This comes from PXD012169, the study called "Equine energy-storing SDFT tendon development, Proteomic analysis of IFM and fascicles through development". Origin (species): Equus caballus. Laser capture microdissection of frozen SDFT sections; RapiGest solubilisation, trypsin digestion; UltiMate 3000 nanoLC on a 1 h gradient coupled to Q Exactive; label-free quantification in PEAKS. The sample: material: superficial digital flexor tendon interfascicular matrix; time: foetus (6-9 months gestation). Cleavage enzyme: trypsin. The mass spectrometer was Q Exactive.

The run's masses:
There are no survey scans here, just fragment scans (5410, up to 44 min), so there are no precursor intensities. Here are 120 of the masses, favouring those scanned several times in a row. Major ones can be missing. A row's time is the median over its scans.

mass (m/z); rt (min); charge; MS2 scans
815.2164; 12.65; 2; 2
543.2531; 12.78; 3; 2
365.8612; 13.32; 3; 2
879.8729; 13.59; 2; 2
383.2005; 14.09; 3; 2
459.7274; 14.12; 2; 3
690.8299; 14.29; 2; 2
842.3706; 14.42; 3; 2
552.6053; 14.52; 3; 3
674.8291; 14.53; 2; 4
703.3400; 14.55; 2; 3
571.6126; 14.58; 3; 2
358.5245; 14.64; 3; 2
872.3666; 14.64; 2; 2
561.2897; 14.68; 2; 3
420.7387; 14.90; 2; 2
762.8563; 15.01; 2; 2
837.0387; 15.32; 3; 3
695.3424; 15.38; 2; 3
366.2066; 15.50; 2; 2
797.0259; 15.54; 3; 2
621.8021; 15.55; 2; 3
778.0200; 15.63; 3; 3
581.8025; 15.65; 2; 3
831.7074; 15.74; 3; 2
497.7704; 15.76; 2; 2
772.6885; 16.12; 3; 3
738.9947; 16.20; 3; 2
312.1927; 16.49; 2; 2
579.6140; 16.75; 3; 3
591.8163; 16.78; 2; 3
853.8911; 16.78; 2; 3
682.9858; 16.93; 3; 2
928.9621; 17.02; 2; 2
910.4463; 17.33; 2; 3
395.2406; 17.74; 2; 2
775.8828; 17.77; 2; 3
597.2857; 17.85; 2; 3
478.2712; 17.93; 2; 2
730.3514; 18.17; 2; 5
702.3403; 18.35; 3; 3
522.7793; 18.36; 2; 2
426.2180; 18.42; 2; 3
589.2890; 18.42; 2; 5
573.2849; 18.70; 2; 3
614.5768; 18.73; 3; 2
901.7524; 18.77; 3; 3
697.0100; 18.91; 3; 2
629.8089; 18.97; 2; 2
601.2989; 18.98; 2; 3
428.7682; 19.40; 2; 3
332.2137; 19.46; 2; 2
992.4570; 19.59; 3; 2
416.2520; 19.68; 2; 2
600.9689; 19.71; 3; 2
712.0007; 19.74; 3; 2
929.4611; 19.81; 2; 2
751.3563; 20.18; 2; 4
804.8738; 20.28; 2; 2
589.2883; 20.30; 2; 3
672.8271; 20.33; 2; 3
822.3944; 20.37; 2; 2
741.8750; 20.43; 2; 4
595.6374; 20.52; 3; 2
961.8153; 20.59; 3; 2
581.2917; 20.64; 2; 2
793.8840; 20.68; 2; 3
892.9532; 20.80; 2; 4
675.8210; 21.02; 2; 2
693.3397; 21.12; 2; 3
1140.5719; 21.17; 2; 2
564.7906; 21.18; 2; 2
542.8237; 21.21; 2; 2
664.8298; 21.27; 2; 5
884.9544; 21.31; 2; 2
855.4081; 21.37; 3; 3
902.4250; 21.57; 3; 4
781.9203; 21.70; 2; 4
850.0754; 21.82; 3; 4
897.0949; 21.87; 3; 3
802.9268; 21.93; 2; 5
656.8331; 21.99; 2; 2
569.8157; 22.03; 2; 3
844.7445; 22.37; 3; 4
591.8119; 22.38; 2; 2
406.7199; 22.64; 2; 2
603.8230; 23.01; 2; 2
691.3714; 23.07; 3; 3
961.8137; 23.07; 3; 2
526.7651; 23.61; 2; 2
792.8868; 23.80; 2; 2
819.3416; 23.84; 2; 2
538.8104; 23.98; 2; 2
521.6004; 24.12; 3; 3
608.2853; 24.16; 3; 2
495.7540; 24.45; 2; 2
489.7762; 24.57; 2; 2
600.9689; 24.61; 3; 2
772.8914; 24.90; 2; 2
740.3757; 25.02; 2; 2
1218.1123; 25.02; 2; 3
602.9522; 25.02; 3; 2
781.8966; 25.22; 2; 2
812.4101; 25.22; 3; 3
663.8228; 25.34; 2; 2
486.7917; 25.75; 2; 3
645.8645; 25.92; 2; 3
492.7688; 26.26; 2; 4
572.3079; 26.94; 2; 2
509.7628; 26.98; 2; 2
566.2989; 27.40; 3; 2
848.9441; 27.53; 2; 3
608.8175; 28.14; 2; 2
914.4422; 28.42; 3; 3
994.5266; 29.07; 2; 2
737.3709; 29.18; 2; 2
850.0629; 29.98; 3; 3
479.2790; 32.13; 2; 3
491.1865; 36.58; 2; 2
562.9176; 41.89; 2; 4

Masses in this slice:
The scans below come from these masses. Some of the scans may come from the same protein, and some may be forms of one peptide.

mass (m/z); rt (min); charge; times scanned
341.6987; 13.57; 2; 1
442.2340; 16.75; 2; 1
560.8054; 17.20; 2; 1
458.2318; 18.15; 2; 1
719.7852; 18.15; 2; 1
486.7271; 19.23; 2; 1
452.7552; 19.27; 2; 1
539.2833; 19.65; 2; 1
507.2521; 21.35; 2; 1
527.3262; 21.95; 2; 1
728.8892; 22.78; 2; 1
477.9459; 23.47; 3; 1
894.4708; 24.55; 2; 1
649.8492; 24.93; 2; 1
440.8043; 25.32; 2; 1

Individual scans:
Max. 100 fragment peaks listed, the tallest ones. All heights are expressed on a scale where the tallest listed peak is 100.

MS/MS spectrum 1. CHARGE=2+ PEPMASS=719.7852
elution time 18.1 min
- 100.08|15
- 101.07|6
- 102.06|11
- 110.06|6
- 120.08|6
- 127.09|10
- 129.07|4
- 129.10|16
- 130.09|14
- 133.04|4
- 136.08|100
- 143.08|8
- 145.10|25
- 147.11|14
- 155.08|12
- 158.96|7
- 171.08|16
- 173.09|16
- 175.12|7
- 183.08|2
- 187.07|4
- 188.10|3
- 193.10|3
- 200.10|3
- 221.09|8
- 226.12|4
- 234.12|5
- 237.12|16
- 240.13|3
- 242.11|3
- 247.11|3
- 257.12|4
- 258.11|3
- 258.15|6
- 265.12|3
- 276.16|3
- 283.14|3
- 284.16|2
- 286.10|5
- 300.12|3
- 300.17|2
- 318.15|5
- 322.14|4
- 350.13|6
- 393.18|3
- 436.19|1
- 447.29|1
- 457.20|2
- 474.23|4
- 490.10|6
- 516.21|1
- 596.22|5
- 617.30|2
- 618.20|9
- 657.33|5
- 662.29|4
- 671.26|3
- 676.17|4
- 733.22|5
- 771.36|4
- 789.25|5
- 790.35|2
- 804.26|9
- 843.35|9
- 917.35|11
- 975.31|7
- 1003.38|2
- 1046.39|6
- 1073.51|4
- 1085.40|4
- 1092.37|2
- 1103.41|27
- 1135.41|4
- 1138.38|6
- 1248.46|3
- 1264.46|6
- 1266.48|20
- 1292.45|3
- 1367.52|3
Peptide: ATYGELADC(+57.02)C(+57.02)EK and a sodium ion in place of a proton (+21.982 Da), position not fixed by the fragments
Conf.: very likely, 90%
Source protein: Albumin (ALB, P35747)
Interpreted peaks: 102.06: Imm-E, 129.10: y1-H2O, 130.09: y1-NH3, 133.04: Imm-C(cam), 136.08: Imm-Y, 145.10: a2, 147.11: y1, 155.08: b2-H2O, 173.09: b2, 187.07: GE internal, 193.10: YG-CO internal, 221.09: YG internal, 237.12: TY-CO internal, 247.11: TY-H2O internal, 258.15: y2-H2O, 265.12: TY internal, 276.16: y2, 318.15: b3-H2O, 322.14: TYG internal, 350.13: YGE internal, 393.18: b4, 436.19: y3, 596.22: y4, 733.22: y5, 804.26: y6, 843.35: b8, 917.35: y7, 1003.38: b9, 1046.39: y8, 1085.40: y9-H2O, 1103.41: y9, 1248.46: y10-H2O, 1264.46: a11, 1266.48: y10, 1292.45: b11, 1367.52: y11

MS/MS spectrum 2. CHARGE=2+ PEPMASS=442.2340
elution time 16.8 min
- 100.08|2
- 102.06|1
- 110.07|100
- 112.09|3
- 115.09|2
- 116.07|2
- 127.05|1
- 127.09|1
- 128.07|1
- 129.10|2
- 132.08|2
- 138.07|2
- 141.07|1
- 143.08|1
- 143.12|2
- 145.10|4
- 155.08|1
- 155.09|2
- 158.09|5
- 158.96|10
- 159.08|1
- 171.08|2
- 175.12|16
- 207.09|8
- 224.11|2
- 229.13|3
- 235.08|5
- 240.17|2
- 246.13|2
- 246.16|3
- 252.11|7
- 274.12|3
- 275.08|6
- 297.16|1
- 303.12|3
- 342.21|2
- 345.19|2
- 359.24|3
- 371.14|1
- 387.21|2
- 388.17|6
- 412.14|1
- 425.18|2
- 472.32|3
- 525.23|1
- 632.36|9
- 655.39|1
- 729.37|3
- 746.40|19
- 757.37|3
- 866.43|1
Peptide: HNC(+57.02)LLAR
Conf.: near certain, 99%
Source protein: Alpha-fetoprotein (AFP, P49066)
Interpreted peaks: 110.07: Imm-H, 112.09: Imm-R-NH3, 158.09: y1-NH3, 175.12: y1, 224.11: a2, 229.13: y2-NH3, 235.08: b2-NH3, 246.13: C(+57.02)L-CO internal, 246.16: y2, 252.11: b2, 274.12: C(+57.02)L internal, 275.08: NC(+57.02) internal, 342.21: y3-NH3, 359.24: y3, 387.21: C(+57.02)LL internal, 388.17: NC(+57.02)L internal, 412.14: b3, 472.32: y4, 525.23: b4, 632.36: y5, 729.37: y6-NH3, 746.40: y6

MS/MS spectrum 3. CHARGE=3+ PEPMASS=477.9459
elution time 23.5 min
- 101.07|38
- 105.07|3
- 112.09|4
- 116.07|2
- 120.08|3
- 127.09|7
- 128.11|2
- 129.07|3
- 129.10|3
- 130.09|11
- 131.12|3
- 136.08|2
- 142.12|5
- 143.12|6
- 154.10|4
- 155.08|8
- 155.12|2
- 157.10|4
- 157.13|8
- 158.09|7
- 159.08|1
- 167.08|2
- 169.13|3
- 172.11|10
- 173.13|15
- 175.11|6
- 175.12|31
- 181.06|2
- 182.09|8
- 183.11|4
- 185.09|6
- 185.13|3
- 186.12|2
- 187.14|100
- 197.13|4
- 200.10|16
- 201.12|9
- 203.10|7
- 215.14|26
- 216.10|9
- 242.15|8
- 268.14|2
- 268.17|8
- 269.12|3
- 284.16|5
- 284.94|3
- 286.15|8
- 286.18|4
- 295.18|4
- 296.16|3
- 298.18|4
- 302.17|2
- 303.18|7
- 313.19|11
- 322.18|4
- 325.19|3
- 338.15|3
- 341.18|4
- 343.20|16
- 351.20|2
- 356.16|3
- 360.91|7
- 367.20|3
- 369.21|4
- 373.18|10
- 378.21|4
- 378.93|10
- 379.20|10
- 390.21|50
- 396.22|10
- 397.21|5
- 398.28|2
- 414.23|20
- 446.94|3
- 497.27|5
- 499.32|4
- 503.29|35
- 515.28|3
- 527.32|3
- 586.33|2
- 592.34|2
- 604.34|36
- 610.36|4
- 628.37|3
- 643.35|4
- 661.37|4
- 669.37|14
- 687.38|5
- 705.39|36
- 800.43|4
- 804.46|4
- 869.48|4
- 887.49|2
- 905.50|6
Peptide: TLQAITVTTLSQR
Conf.: near certain, 99%
Source protein: Alpha-fetoprotein (AFP, P49066)
Interpreted peaks: 101.07: Imm-Q, 112.09: Imm-R-NH3, 157.13: AI-CO internal, 158.09: y1-NH3, 172.11: QA-CO internal, 173.13: TV-CO internal, 175.11: TT-CO internal, 175.12: y1, 183.11: TV-H2O internal, 185.09: TT-H2O internal, 185.13: AI internal, 187.14: a2, 197.13: b2-H2O, 200.10: QA internal, 201.12: TV internal, 203.10: TT internal, 215.14: b2, 216.10: SQ internal, 242.15: LQ internal, 268.17: AIT-H2O internal, 284.16: TVT-H2O internal, 286.15: y2-NH3, 286.18: AIT internal, 302.17: TVT internal, 303.18: y2, 313.19: LQA internal, 325.19: b3-H2O, 343.20: b3, 373.18: y3-NH3, 390.21: y3, 396.22: b4-H2O, 397.21: b4-NH3, 414.23: b4, 499.32: a5, 503.29: y4, 527.32: b5, 586.33: y5-H2O, 604.34: y5, 610.36: b6-H2O, 628.37: b6, 687.38: y6-H2O, 705.39: y6, 804.46: y7, 887.49: y8-H2O, 905.50: y8

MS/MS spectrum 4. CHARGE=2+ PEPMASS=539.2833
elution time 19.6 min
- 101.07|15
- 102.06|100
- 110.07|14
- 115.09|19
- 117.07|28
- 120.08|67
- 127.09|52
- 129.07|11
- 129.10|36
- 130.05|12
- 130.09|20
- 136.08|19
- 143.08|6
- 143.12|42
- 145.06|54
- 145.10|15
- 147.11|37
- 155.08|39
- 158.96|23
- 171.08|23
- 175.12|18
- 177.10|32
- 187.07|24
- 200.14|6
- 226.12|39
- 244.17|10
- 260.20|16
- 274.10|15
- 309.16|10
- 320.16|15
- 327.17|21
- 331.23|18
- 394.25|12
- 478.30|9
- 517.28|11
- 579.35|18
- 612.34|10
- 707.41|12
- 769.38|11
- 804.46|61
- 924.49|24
Peptide: SGEPQTFALK
Conf.: near certain, 99%
Source protein: Integrin beta (ITGB1, A0A9L0TG92)
Interpreted peaks: 101.07: Imm-Q, 102.06: Imm-E, 117.07: a2, 120.08: Imm-F, 129.10: y1-H2O, 130.09: y1-NH3, 145.06: b2, 147.11: y1, 260.20: y2, 274.10: b3, 309.16: PQT-H2O internal, 320.16: TFA internal, 327.17: PQT internal, 331.23: y3, 478.30: y4, 579.35: y5, 707.41: y6, 804.46: y7

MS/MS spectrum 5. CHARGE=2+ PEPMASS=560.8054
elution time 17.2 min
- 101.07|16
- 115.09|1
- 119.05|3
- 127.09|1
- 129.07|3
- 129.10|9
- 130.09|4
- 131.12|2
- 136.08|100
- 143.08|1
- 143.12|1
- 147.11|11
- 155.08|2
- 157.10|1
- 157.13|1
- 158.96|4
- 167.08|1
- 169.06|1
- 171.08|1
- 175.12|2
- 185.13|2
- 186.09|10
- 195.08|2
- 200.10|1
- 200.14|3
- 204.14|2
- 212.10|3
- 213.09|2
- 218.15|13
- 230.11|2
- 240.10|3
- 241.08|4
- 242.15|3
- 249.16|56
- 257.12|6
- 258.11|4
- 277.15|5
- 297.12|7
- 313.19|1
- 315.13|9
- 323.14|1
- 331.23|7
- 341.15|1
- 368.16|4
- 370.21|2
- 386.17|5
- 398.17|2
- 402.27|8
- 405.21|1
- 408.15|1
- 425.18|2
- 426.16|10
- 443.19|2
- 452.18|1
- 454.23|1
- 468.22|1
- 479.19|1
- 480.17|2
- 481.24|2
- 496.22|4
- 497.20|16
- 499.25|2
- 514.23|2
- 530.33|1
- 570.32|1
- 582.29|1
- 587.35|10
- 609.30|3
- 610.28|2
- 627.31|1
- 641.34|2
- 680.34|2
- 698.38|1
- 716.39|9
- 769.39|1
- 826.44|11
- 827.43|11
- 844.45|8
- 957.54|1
Peptide: YIQEGQALAK
Conf.: near certain, 99%
Source protein: Alpha-fetoprotein (AFP, P49066)
Interpreted peaks: 101.07: Imm-Q, 129.10: y1-H2O, 130.09: y1-NH3, 136.08: Imm-Y, 147.11: y1, 157.13: AL-CO internal, 185.13: AL internal, 186.09: GQ internal, 200.10: QA internal, 200.14: y2-H2O, 218.15: y2, 230.11: QE-CO internal, 240.10: QE-H2O internal, 242.15: IQ internal, 249.16: a2, 257.12: GQA internal, 258.11: QE internal, 277.15: b2, 297.12: QEG-H2O internal, 313.19: QAL internal, 315.13: QEG internal, 331.23: y3, 370.21: GQAL internal, 386.17: EGQA internal, 402.27: y4, 405.21: b3, 443.19: QEGQ internal, 530.33: y5, 570.32: y6-NH3, 587.35: y6, 698.38: y7-H2O, 716.39: y7, 826.44: y8-H2O, 827.43: y8-NH3, 844.45: y8, 957.54: y9

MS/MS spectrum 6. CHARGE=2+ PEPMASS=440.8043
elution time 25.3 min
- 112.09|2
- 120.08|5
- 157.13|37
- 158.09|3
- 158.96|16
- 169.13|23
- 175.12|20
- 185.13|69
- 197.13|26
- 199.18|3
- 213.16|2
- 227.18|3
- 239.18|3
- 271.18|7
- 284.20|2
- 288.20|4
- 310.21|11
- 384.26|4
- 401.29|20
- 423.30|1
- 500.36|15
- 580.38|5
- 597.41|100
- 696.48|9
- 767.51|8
Peptide: LAVPVILR
Conf.: near certain, 99%
Source protein: Alpha-fetoprotein (AFP, P49066)
Interpreted peaks: 112.09: Imm-R-NH3, 157.13: a2, 158.09: y1-NH3, 169.13: VP-CO internal, 175.12: y1, 185.13: b2, 197.13: VP internal, 199.18: IL-CO internal, 213.16: VI internal, 227.18: IL internal, 271.18: y2-NH3, 284.20: b3, 288.20: y2, 310.21: PVI internal, 384.26: y7²⁺, 401.29: y3, 423.30: PVIL internal, 500.36: y4, 580.38: y5-NH3, 597.41: y5, 696.48: y6, 767.51: y7

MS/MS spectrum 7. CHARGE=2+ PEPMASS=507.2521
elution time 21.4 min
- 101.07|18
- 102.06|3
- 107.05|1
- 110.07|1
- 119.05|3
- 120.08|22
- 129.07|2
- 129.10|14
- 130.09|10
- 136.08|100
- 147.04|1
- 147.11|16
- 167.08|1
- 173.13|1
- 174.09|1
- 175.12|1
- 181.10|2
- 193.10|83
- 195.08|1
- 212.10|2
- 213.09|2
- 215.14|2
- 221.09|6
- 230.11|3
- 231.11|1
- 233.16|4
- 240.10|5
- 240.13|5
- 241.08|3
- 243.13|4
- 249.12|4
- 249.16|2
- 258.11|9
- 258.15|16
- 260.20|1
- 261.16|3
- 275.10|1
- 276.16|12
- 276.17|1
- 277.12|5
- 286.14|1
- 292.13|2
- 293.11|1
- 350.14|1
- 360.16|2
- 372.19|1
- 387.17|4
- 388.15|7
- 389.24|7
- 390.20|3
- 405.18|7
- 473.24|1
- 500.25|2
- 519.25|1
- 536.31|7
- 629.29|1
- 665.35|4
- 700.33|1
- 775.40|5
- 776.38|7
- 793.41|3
Peptide: GYQEFLEK
Conf.: near certain, 99%
Source protein: Alpha-fetoprotein (AFP, P49066)
Interpreted peaks: 101.07: Imm-Q, 102.06: Imm-E, 120.08: Imm-F, 129.10: y1-H2O, 130.09: y1-NH3, 136.08: Imm-Y, 147.11: y1, 193.10: a2, 215.14: LE-CO internal, 221.09: b2, 230.11: QE-CO internal, 233.16: FL-CO internal, 240.10: QE-H2O internal, 243.13: LE internal, 249.12: EF-CO internal, 258.11: QE internal, 258.15: y2-H2O, 261.16: FL internal, 276.16: y2, 277.12: EF internal, 292.13: YQ internal, 372.19: EFL-H2O internal, 387.17: QEF-H2O internal, 389.24: y3, 390.20: EFL internal, 405.18: QEF internal, 536.31: y4, 665.35: y5, 775.40: y6-H2O, 776.38: y6-NH3, 793.41: y6

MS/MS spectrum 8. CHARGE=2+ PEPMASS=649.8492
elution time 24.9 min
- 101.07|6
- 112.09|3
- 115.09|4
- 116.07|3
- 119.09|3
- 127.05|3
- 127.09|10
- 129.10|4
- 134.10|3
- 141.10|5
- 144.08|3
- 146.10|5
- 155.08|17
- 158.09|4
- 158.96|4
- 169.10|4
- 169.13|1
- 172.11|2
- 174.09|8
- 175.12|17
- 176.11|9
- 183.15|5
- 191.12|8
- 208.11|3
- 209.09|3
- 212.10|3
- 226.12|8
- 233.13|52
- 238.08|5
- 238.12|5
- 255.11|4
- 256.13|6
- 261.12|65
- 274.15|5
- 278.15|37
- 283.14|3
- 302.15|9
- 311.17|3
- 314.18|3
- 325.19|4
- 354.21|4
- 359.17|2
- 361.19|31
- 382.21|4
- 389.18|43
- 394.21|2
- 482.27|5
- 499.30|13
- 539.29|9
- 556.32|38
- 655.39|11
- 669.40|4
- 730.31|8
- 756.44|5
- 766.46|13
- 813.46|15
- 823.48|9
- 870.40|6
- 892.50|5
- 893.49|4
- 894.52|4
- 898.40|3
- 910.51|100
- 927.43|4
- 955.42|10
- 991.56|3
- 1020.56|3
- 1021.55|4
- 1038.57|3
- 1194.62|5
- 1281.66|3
Peptide: M(+15.99)LQPVPKQEGR
Conf.: near certain, 99%
Source protein: Snf2 related CREBBP activator protein (SRCAP, F7ALS5)
Interpreted peaks: 101.07: Imm-Q, 112.09: Imm-R-NH3, 158.09: y1-NH3, 175.12: y1, 226.12: QP internal, 233.13: a2, 261.12: b2, 325.19: b3-CH4SO, 354.21: PKQ internal, 361.19: y3, 389.18: b3, 813.46: y7, 892.50: y8-H2O, 893.49: y8-NH3, 910.51: y8, 1020.56: y9-H2O, 1021.55: y9-NH3, 1038.57: y9
Probable co-eluting peptide: SGDRGEAGPAGPAGPIGPVGAR, charge 3, m/z 649.34; its peaks: 499.30: y5, 556.32: y6, 669.40: y7, 730.31: b8, 766.46: y8, 823.48: y9, 894.52: y10, 898.40: b10, 955.42: b11, 991.56: y11

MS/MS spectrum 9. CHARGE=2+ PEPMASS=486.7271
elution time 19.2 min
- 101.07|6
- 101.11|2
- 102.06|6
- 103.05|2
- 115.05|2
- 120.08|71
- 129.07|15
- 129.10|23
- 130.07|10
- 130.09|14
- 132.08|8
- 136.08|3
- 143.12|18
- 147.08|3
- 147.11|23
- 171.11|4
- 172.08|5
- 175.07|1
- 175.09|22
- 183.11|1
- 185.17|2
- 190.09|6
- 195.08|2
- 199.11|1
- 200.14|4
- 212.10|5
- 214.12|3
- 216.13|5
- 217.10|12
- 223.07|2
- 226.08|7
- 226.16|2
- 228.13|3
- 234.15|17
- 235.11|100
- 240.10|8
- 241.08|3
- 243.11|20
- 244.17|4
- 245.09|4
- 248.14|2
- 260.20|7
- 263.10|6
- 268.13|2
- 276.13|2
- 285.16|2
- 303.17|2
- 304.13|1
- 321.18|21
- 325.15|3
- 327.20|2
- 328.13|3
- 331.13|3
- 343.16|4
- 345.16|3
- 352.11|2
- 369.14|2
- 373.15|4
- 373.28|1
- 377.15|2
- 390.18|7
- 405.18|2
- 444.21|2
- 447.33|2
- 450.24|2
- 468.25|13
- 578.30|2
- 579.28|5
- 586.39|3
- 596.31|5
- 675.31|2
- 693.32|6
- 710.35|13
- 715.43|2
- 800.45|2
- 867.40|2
Peptide: DFNQFSSK
Conf.: near certain, 99%
Source protein: Alpha-fetoprotein (AFP, P49066)
Interpreted peaks: 101.07: Imm-Q, 101.11: Imm-K, 120.08: Imm-F, 129.10: y1-H2O, 130.09: y1-NH3, 147.08: SS-CO internal, 147.11: y1, 175.07: SS internal, 216.13: y2-H2O, 234.15: y2, 235.11: a2, 243.11: NQ internal, 245.09: b2-H2O, 248.14: QF-CO internal, 263.10: b2, 276.13: QF internal, 303.17: y3-H2O, 321.18: y3, 377.15: b3, 390.18: FNQ internal, 450.24: y4-H2O, 468.25: y4, 578.30: y5-H2O, 579.28: y5-NH3, 596.31: y5, 693.32: y6-NH3, 710.35: y6

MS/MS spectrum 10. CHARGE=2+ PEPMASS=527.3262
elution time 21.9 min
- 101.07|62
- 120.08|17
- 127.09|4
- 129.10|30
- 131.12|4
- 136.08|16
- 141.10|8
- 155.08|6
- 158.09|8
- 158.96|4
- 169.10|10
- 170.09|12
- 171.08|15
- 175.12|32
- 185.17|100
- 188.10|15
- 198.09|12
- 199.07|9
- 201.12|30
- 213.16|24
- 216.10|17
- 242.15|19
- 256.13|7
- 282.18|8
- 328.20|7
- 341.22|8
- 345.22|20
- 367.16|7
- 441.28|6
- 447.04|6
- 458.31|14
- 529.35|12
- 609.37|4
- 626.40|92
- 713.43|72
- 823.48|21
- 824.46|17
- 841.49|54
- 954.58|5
Peptide: VLQSPALGLR
Conf.: near certain, 99%
Source protein: Ras GTPase-activating-like protein IQGAP1 (IQGAP1, A0A3Q2HXB2)
Interpreted peaks: 101.07: Imm-Q, 141.10: PA-CO internal, 158.09: y1-NH3, 169.10: PA internal, 175.12: y1, 185.17: a2, 188.10: QS-CO internal, 198.09: QS-H2O internal, 213.16: b2, 216.10: QS internal, 242.15: LQ internal, 256.13: SPA internal, 282.18: PAL internal, 328.20: y3-NH3, 341.22: b3, 345.22: y3, 441.28: y4-NH3, 458.31: y4, 529.35: y5, 609.37: y6-NH3, 626.40: y6, 713.43: y7, 823.48: y8-H2O, 824.46: y8-NH3, 841.49: y8, 954.58: y9

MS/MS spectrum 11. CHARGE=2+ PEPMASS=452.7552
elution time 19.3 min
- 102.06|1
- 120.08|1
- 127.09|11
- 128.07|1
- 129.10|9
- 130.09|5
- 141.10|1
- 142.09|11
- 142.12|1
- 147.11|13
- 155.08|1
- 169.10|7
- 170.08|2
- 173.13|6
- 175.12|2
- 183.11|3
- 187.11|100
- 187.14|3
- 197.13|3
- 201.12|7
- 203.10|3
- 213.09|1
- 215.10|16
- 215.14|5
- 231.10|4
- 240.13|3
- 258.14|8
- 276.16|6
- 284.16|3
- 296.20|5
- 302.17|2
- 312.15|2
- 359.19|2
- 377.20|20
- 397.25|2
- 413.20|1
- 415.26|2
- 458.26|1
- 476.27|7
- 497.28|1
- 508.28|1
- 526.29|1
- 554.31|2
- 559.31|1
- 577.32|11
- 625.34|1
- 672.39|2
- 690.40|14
Peptide: DVLTVTEK
Conf.: near certain, 99%
Source protein: Alpha-fetoprotein (AFP, P49066)
Interpreted peaks: 102.06: Imm-E, 129.10: y1-H2O, 130.09: y1-NH3, 147.11: y1, 173.13: TV-CO internal, 183.11: TV-H2O internal, 187.11: a2, 187.14: LT-CO internal, 197.13: LT-H2O internal, 201.12: TV internal, 203.10: TE-CO internal, 213.09: TE-H2O internal, 215.10: b2, 215.14: LT internal, 231.10: TE internal, 258.14: y2-H2O, 276.16: y2, 284.16: TVT-H2O internal, 302.17: TVT internal, 359.19: y3-H2O, 377.20: y3, 415.26: LTVT internal, 458.26: y4-H2O, 476.27: y4, 559.31: y5-H2O, 577.32: y5, 672.39: y6-H2O, 690.40: y6

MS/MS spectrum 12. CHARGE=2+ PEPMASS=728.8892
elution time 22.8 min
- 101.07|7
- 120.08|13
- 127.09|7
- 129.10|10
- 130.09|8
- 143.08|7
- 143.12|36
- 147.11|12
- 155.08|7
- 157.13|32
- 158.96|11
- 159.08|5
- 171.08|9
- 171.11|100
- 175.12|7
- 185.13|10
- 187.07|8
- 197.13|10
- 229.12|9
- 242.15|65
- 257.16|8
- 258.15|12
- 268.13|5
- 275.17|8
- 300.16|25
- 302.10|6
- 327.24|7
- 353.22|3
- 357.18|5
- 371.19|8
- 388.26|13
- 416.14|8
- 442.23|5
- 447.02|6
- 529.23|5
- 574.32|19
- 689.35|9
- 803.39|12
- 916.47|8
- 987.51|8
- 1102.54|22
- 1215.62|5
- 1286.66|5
Peptide: VAAIDALNDGELQK
Conf.: near certain, 99%
Source protein: Hsc70-interacting protein-like protein (A0A3Q2HLY5)
Interpreted peaks: 101.07: Imm-Q, 129.10: y1-H2O, 130.09: y1-NH3, 143.08: AA internal, 143.12: a2, 147.11: y1, 157.13: AI-CO internal, 159.08: DA-CO internal, 171.11: b2, 185.13: AI internal, 187.07: DA internal, 229.12: ID internal, 242.15: b3, 257.16: y2-H2O, 258.15: y2-NH3, 275.17: y2, 300.16: AID internal, 302.10: DGE internal, 371.19: ELQ internal, 388.26: y3, 416.14: NDGE internal, 574.32: y5, 689.35: y6, 803.39: y7, 916.47: y8, 987.51: y9, 1102.54: y10, 1215.62: y11, 1286.66: y12

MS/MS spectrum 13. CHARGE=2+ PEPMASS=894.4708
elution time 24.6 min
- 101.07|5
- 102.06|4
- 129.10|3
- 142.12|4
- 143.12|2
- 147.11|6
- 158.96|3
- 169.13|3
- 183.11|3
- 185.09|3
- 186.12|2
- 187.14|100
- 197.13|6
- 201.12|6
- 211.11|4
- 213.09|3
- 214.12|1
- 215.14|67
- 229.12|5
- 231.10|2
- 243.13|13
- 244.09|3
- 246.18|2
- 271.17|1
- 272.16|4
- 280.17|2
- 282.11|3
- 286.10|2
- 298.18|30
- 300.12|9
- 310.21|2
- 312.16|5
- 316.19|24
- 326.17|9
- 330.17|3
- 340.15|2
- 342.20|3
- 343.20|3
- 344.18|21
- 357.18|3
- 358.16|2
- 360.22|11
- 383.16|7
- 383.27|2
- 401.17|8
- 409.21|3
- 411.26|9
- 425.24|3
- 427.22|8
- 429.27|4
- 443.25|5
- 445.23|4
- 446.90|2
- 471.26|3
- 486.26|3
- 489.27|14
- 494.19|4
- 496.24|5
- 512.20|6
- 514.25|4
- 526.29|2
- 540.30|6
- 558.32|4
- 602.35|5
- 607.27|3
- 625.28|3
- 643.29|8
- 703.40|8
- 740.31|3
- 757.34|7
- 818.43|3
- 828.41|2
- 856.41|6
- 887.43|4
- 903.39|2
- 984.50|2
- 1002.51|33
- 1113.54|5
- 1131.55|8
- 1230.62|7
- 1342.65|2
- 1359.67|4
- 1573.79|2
Peptide: TITLEVEPSDTIENVK
Conf.: near certain, 99%
Source protein: Polyubiquitin-B (UBB, Q8MKD1)
Interpreted peaks: 102.06: Imm-E, 129.10: y1-H2O, 147.11: y1, 185.09: PS internal, 186.12: NV-CO internal, 187.14: a2, 197.13: b2-H2O, 201.12: EV-CO internal, 211.11: EV-H2O internal, 214.12: NV internal, 215.14: b2, 229.12: EV internal, 243.13: LE internal, 244.09: EN internal, 246.18: y2, 282.11: PSD-H2O internal, 298.18: b3-H2O, 300.12: PSD internal, 312.16: DTI-H2O internal, 316.19: b3, 326.17: VEP internal, 330.17: DTI internal, 340.15: EVE-H2O internal, 342.20: LEV internal, 343.20: y3-NH3, 344.18: TLE internal, 357.18: IEN internal, 358.16: EVE internal, 360.22: y3, 401.17: PSDT internal, 411.26: b4-H2O, 429.27: b4, 443.25: TLEV internal, 471.26: y4-H2O, 489.27: y4, 514.25: PSDTI internal, 540.30: b5-H2O, 558.32: b5, 602.35: y5, 643.29: PSDTIE internal, 703.40: y6, 818.43: y7, 984.50: y9-H2O, 1002.51: y9, 1113.54: y10-H2O, 1131.55: y10, 1230.62: y11, 1342.65: y12-NH3, 1359.67: y12, 1573.79: y14

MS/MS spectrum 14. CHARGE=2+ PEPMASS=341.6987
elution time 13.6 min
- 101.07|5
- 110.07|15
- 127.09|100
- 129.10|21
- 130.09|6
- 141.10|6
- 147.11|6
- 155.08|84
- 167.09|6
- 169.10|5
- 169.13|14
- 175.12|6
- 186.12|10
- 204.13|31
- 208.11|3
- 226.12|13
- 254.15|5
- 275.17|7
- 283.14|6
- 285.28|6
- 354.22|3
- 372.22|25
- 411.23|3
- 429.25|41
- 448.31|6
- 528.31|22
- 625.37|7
Peptide: GPLGPGGK
Conf.: near certain, 98%
Source protein: Apoptosis and caspase activation inhibitor (AVEN, A0A9L0SFR2)
Interpreted peaks: 127.09: a2, 129.10: y1-H2O, 130.09: y1-NH3, 147.11: y1, 155.08: b2, 186.12: y2-H2O, 204.13: y2, 528.31: y6, 625.37: y7

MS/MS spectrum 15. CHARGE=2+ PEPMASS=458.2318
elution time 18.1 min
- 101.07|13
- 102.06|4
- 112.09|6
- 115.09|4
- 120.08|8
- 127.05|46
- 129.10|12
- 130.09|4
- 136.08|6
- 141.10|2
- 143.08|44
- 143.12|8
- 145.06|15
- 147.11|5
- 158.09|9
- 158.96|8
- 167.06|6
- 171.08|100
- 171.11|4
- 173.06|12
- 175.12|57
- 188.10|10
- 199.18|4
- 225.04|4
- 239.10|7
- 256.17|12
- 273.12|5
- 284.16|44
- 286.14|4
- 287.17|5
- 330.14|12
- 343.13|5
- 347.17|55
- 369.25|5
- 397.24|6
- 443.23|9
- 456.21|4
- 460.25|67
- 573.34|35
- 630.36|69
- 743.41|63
Peptide: GDP(+15.99)GLLGDR
Conf.: very likely, 90%
Source protein: Collagen type IV alpha 2 chain (COL4A2, F6Q0M8)
Interpreted peaks: 112.09: Imm-R-NH3, 143.08: P(+15.99)G-CO internal, 143.12: GL-CO internal, 145.06: a2, 158.09: y1-NH3, 171.08: P(+15.99)G internal, 171.11: GL internal, 173.06: b2, 175.12: y1, 273.12: y2-NH3, 284.16: P(+15.99)GL internal, 286.14: LGD internal, 287.17: y5²⁺, 330.14: y3-NH3, 343.13: b4, 347.17: y3, 397.24: P(+15.99)GLL internal, 443.23: y4-NH3, 456.21: b5, 460.25: y4, 573.34: y5, 630.36: y6, 743.41: y7

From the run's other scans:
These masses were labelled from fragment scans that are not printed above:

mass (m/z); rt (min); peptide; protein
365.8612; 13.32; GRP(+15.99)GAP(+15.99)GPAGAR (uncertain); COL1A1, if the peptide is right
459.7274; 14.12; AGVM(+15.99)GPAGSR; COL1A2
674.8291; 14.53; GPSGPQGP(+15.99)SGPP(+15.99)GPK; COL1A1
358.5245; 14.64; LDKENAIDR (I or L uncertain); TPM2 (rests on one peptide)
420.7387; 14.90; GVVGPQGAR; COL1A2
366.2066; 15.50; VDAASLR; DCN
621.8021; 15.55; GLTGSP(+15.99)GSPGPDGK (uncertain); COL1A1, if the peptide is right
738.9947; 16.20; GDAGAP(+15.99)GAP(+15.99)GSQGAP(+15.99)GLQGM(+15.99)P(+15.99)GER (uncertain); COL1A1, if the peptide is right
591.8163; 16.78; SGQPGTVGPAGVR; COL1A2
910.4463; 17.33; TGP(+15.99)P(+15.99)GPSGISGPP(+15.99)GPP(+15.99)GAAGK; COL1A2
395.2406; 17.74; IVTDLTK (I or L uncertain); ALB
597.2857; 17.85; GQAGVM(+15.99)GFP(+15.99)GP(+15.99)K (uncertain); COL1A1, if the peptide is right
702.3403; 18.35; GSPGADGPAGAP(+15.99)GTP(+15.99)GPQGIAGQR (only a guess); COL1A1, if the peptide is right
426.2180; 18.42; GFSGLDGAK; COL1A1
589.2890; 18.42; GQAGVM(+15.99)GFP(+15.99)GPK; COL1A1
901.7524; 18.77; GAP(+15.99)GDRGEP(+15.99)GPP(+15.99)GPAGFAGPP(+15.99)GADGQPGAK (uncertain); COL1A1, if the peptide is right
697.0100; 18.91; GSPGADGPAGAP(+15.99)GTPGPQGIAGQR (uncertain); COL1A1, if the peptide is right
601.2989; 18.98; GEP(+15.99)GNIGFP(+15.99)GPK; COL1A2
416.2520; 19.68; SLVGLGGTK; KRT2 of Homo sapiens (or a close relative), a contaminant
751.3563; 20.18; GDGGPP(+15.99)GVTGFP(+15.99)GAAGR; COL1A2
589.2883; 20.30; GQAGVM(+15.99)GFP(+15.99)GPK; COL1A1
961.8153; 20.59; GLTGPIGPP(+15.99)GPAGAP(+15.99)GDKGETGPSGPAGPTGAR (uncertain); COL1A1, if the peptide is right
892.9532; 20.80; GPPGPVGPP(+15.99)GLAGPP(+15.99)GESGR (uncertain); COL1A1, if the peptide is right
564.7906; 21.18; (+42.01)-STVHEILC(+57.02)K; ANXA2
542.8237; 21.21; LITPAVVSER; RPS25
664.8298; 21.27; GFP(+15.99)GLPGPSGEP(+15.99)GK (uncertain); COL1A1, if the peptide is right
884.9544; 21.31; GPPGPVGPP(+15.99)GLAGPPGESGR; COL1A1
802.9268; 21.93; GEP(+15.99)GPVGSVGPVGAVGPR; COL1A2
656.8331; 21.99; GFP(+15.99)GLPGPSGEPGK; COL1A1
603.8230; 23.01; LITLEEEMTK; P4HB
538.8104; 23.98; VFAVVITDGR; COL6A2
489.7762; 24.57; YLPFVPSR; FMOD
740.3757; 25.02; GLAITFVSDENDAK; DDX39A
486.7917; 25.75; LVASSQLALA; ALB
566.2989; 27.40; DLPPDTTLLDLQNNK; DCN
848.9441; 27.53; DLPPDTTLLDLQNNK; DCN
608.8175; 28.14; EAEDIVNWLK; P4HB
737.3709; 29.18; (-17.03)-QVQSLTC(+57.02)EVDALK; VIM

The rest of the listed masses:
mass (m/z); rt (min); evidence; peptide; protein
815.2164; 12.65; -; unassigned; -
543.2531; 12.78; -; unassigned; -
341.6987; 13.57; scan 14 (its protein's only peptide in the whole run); GPLGPGGK; AVEN (rests on one peptide)
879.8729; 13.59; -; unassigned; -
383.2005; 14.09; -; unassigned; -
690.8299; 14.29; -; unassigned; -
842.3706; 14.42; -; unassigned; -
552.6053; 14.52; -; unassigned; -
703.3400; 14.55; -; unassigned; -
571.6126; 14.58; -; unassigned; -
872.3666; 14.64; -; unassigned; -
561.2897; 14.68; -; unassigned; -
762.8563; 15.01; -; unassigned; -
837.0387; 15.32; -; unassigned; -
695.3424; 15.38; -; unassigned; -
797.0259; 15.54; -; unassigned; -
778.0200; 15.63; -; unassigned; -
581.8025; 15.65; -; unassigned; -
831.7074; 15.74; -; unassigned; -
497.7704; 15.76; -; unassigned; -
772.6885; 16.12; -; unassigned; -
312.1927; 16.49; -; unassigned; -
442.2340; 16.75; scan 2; HNC(+57.02)LLAR; AFP
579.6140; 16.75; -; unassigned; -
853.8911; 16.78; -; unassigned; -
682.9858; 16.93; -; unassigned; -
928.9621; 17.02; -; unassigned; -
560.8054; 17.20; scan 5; YIQEGQALAK; AFP
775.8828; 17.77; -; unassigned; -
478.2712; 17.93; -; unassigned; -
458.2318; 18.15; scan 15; GDP(+15.99)GLLGDR; COL4A2
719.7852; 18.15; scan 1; ATYGELADC(+57.02)C(+57.02)EK and a sodium ion in place of a proton (+21.982 Da), position not fixed by the fragments; ALB
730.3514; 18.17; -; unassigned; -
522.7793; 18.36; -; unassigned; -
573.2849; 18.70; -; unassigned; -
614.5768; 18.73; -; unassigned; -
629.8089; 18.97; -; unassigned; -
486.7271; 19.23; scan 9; DFNQFSSK; AFP
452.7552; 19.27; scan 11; DVLTVTEK; AFP
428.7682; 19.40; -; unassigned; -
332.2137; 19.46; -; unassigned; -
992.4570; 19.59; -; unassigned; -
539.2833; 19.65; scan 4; SGEPQTFALK; ITGB1
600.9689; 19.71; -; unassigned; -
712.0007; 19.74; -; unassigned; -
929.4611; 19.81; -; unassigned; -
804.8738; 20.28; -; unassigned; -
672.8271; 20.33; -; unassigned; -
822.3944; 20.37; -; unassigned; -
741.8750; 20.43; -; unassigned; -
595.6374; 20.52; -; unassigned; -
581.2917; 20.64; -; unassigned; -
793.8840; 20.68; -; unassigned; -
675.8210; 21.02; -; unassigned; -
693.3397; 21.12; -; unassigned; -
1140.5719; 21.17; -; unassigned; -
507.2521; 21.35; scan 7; GYQEFLEK; AFP
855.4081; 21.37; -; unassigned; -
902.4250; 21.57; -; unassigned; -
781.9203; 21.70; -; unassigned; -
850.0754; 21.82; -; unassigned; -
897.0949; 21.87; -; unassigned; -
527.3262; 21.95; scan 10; VLQSPALGLR; IQGAP1
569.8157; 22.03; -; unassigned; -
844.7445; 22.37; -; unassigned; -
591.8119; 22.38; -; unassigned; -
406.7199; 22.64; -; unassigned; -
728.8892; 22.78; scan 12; VAAIDALNDGELQK; Hsc70-interacting protein-like protein (A0A3Q2HLY5)
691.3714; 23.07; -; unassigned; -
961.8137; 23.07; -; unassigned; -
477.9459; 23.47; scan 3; TLQAITVTTLSQR; AFP
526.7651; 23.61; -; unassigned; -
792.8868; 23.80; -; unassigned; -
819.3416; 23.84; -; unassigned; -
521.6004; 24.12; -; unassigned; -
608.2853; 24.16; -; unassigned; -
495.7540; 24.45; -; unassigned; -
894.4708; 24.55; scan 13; TITLEVEPSDTIENVK; UBB
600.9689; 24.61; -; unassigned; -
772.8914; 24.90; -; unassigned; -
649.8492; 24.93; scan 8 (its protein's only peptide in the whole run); M(+15.99)LQPVPKQEGR; SRCAP (rests on one peptide)
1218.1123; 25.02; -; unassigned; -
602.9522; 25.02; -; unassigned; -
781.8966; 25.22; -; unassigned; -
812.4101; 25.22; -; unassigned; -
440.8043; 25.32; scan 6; LAVPVILR; AFP
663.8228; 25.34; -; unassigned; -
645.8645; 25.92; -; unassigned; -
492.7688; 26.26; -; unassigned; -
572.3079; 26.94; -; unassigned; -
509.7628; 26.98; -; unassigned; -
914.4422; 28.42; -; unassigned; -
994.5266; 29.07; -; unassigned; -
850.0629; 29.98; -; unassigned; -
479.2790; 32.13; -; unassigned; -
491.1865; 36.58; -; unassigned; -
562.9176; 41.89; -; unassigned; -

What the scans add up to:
- Scans 2, 3, 5, 6, 7, 9 and 11: 7 peptides of Alpha-fetoprotein (AFP, P49066). These scans cover residues 69-76, 122-128, 234-246, 338-345, 365-372, 376-383 and 404-413 of its 609 residues.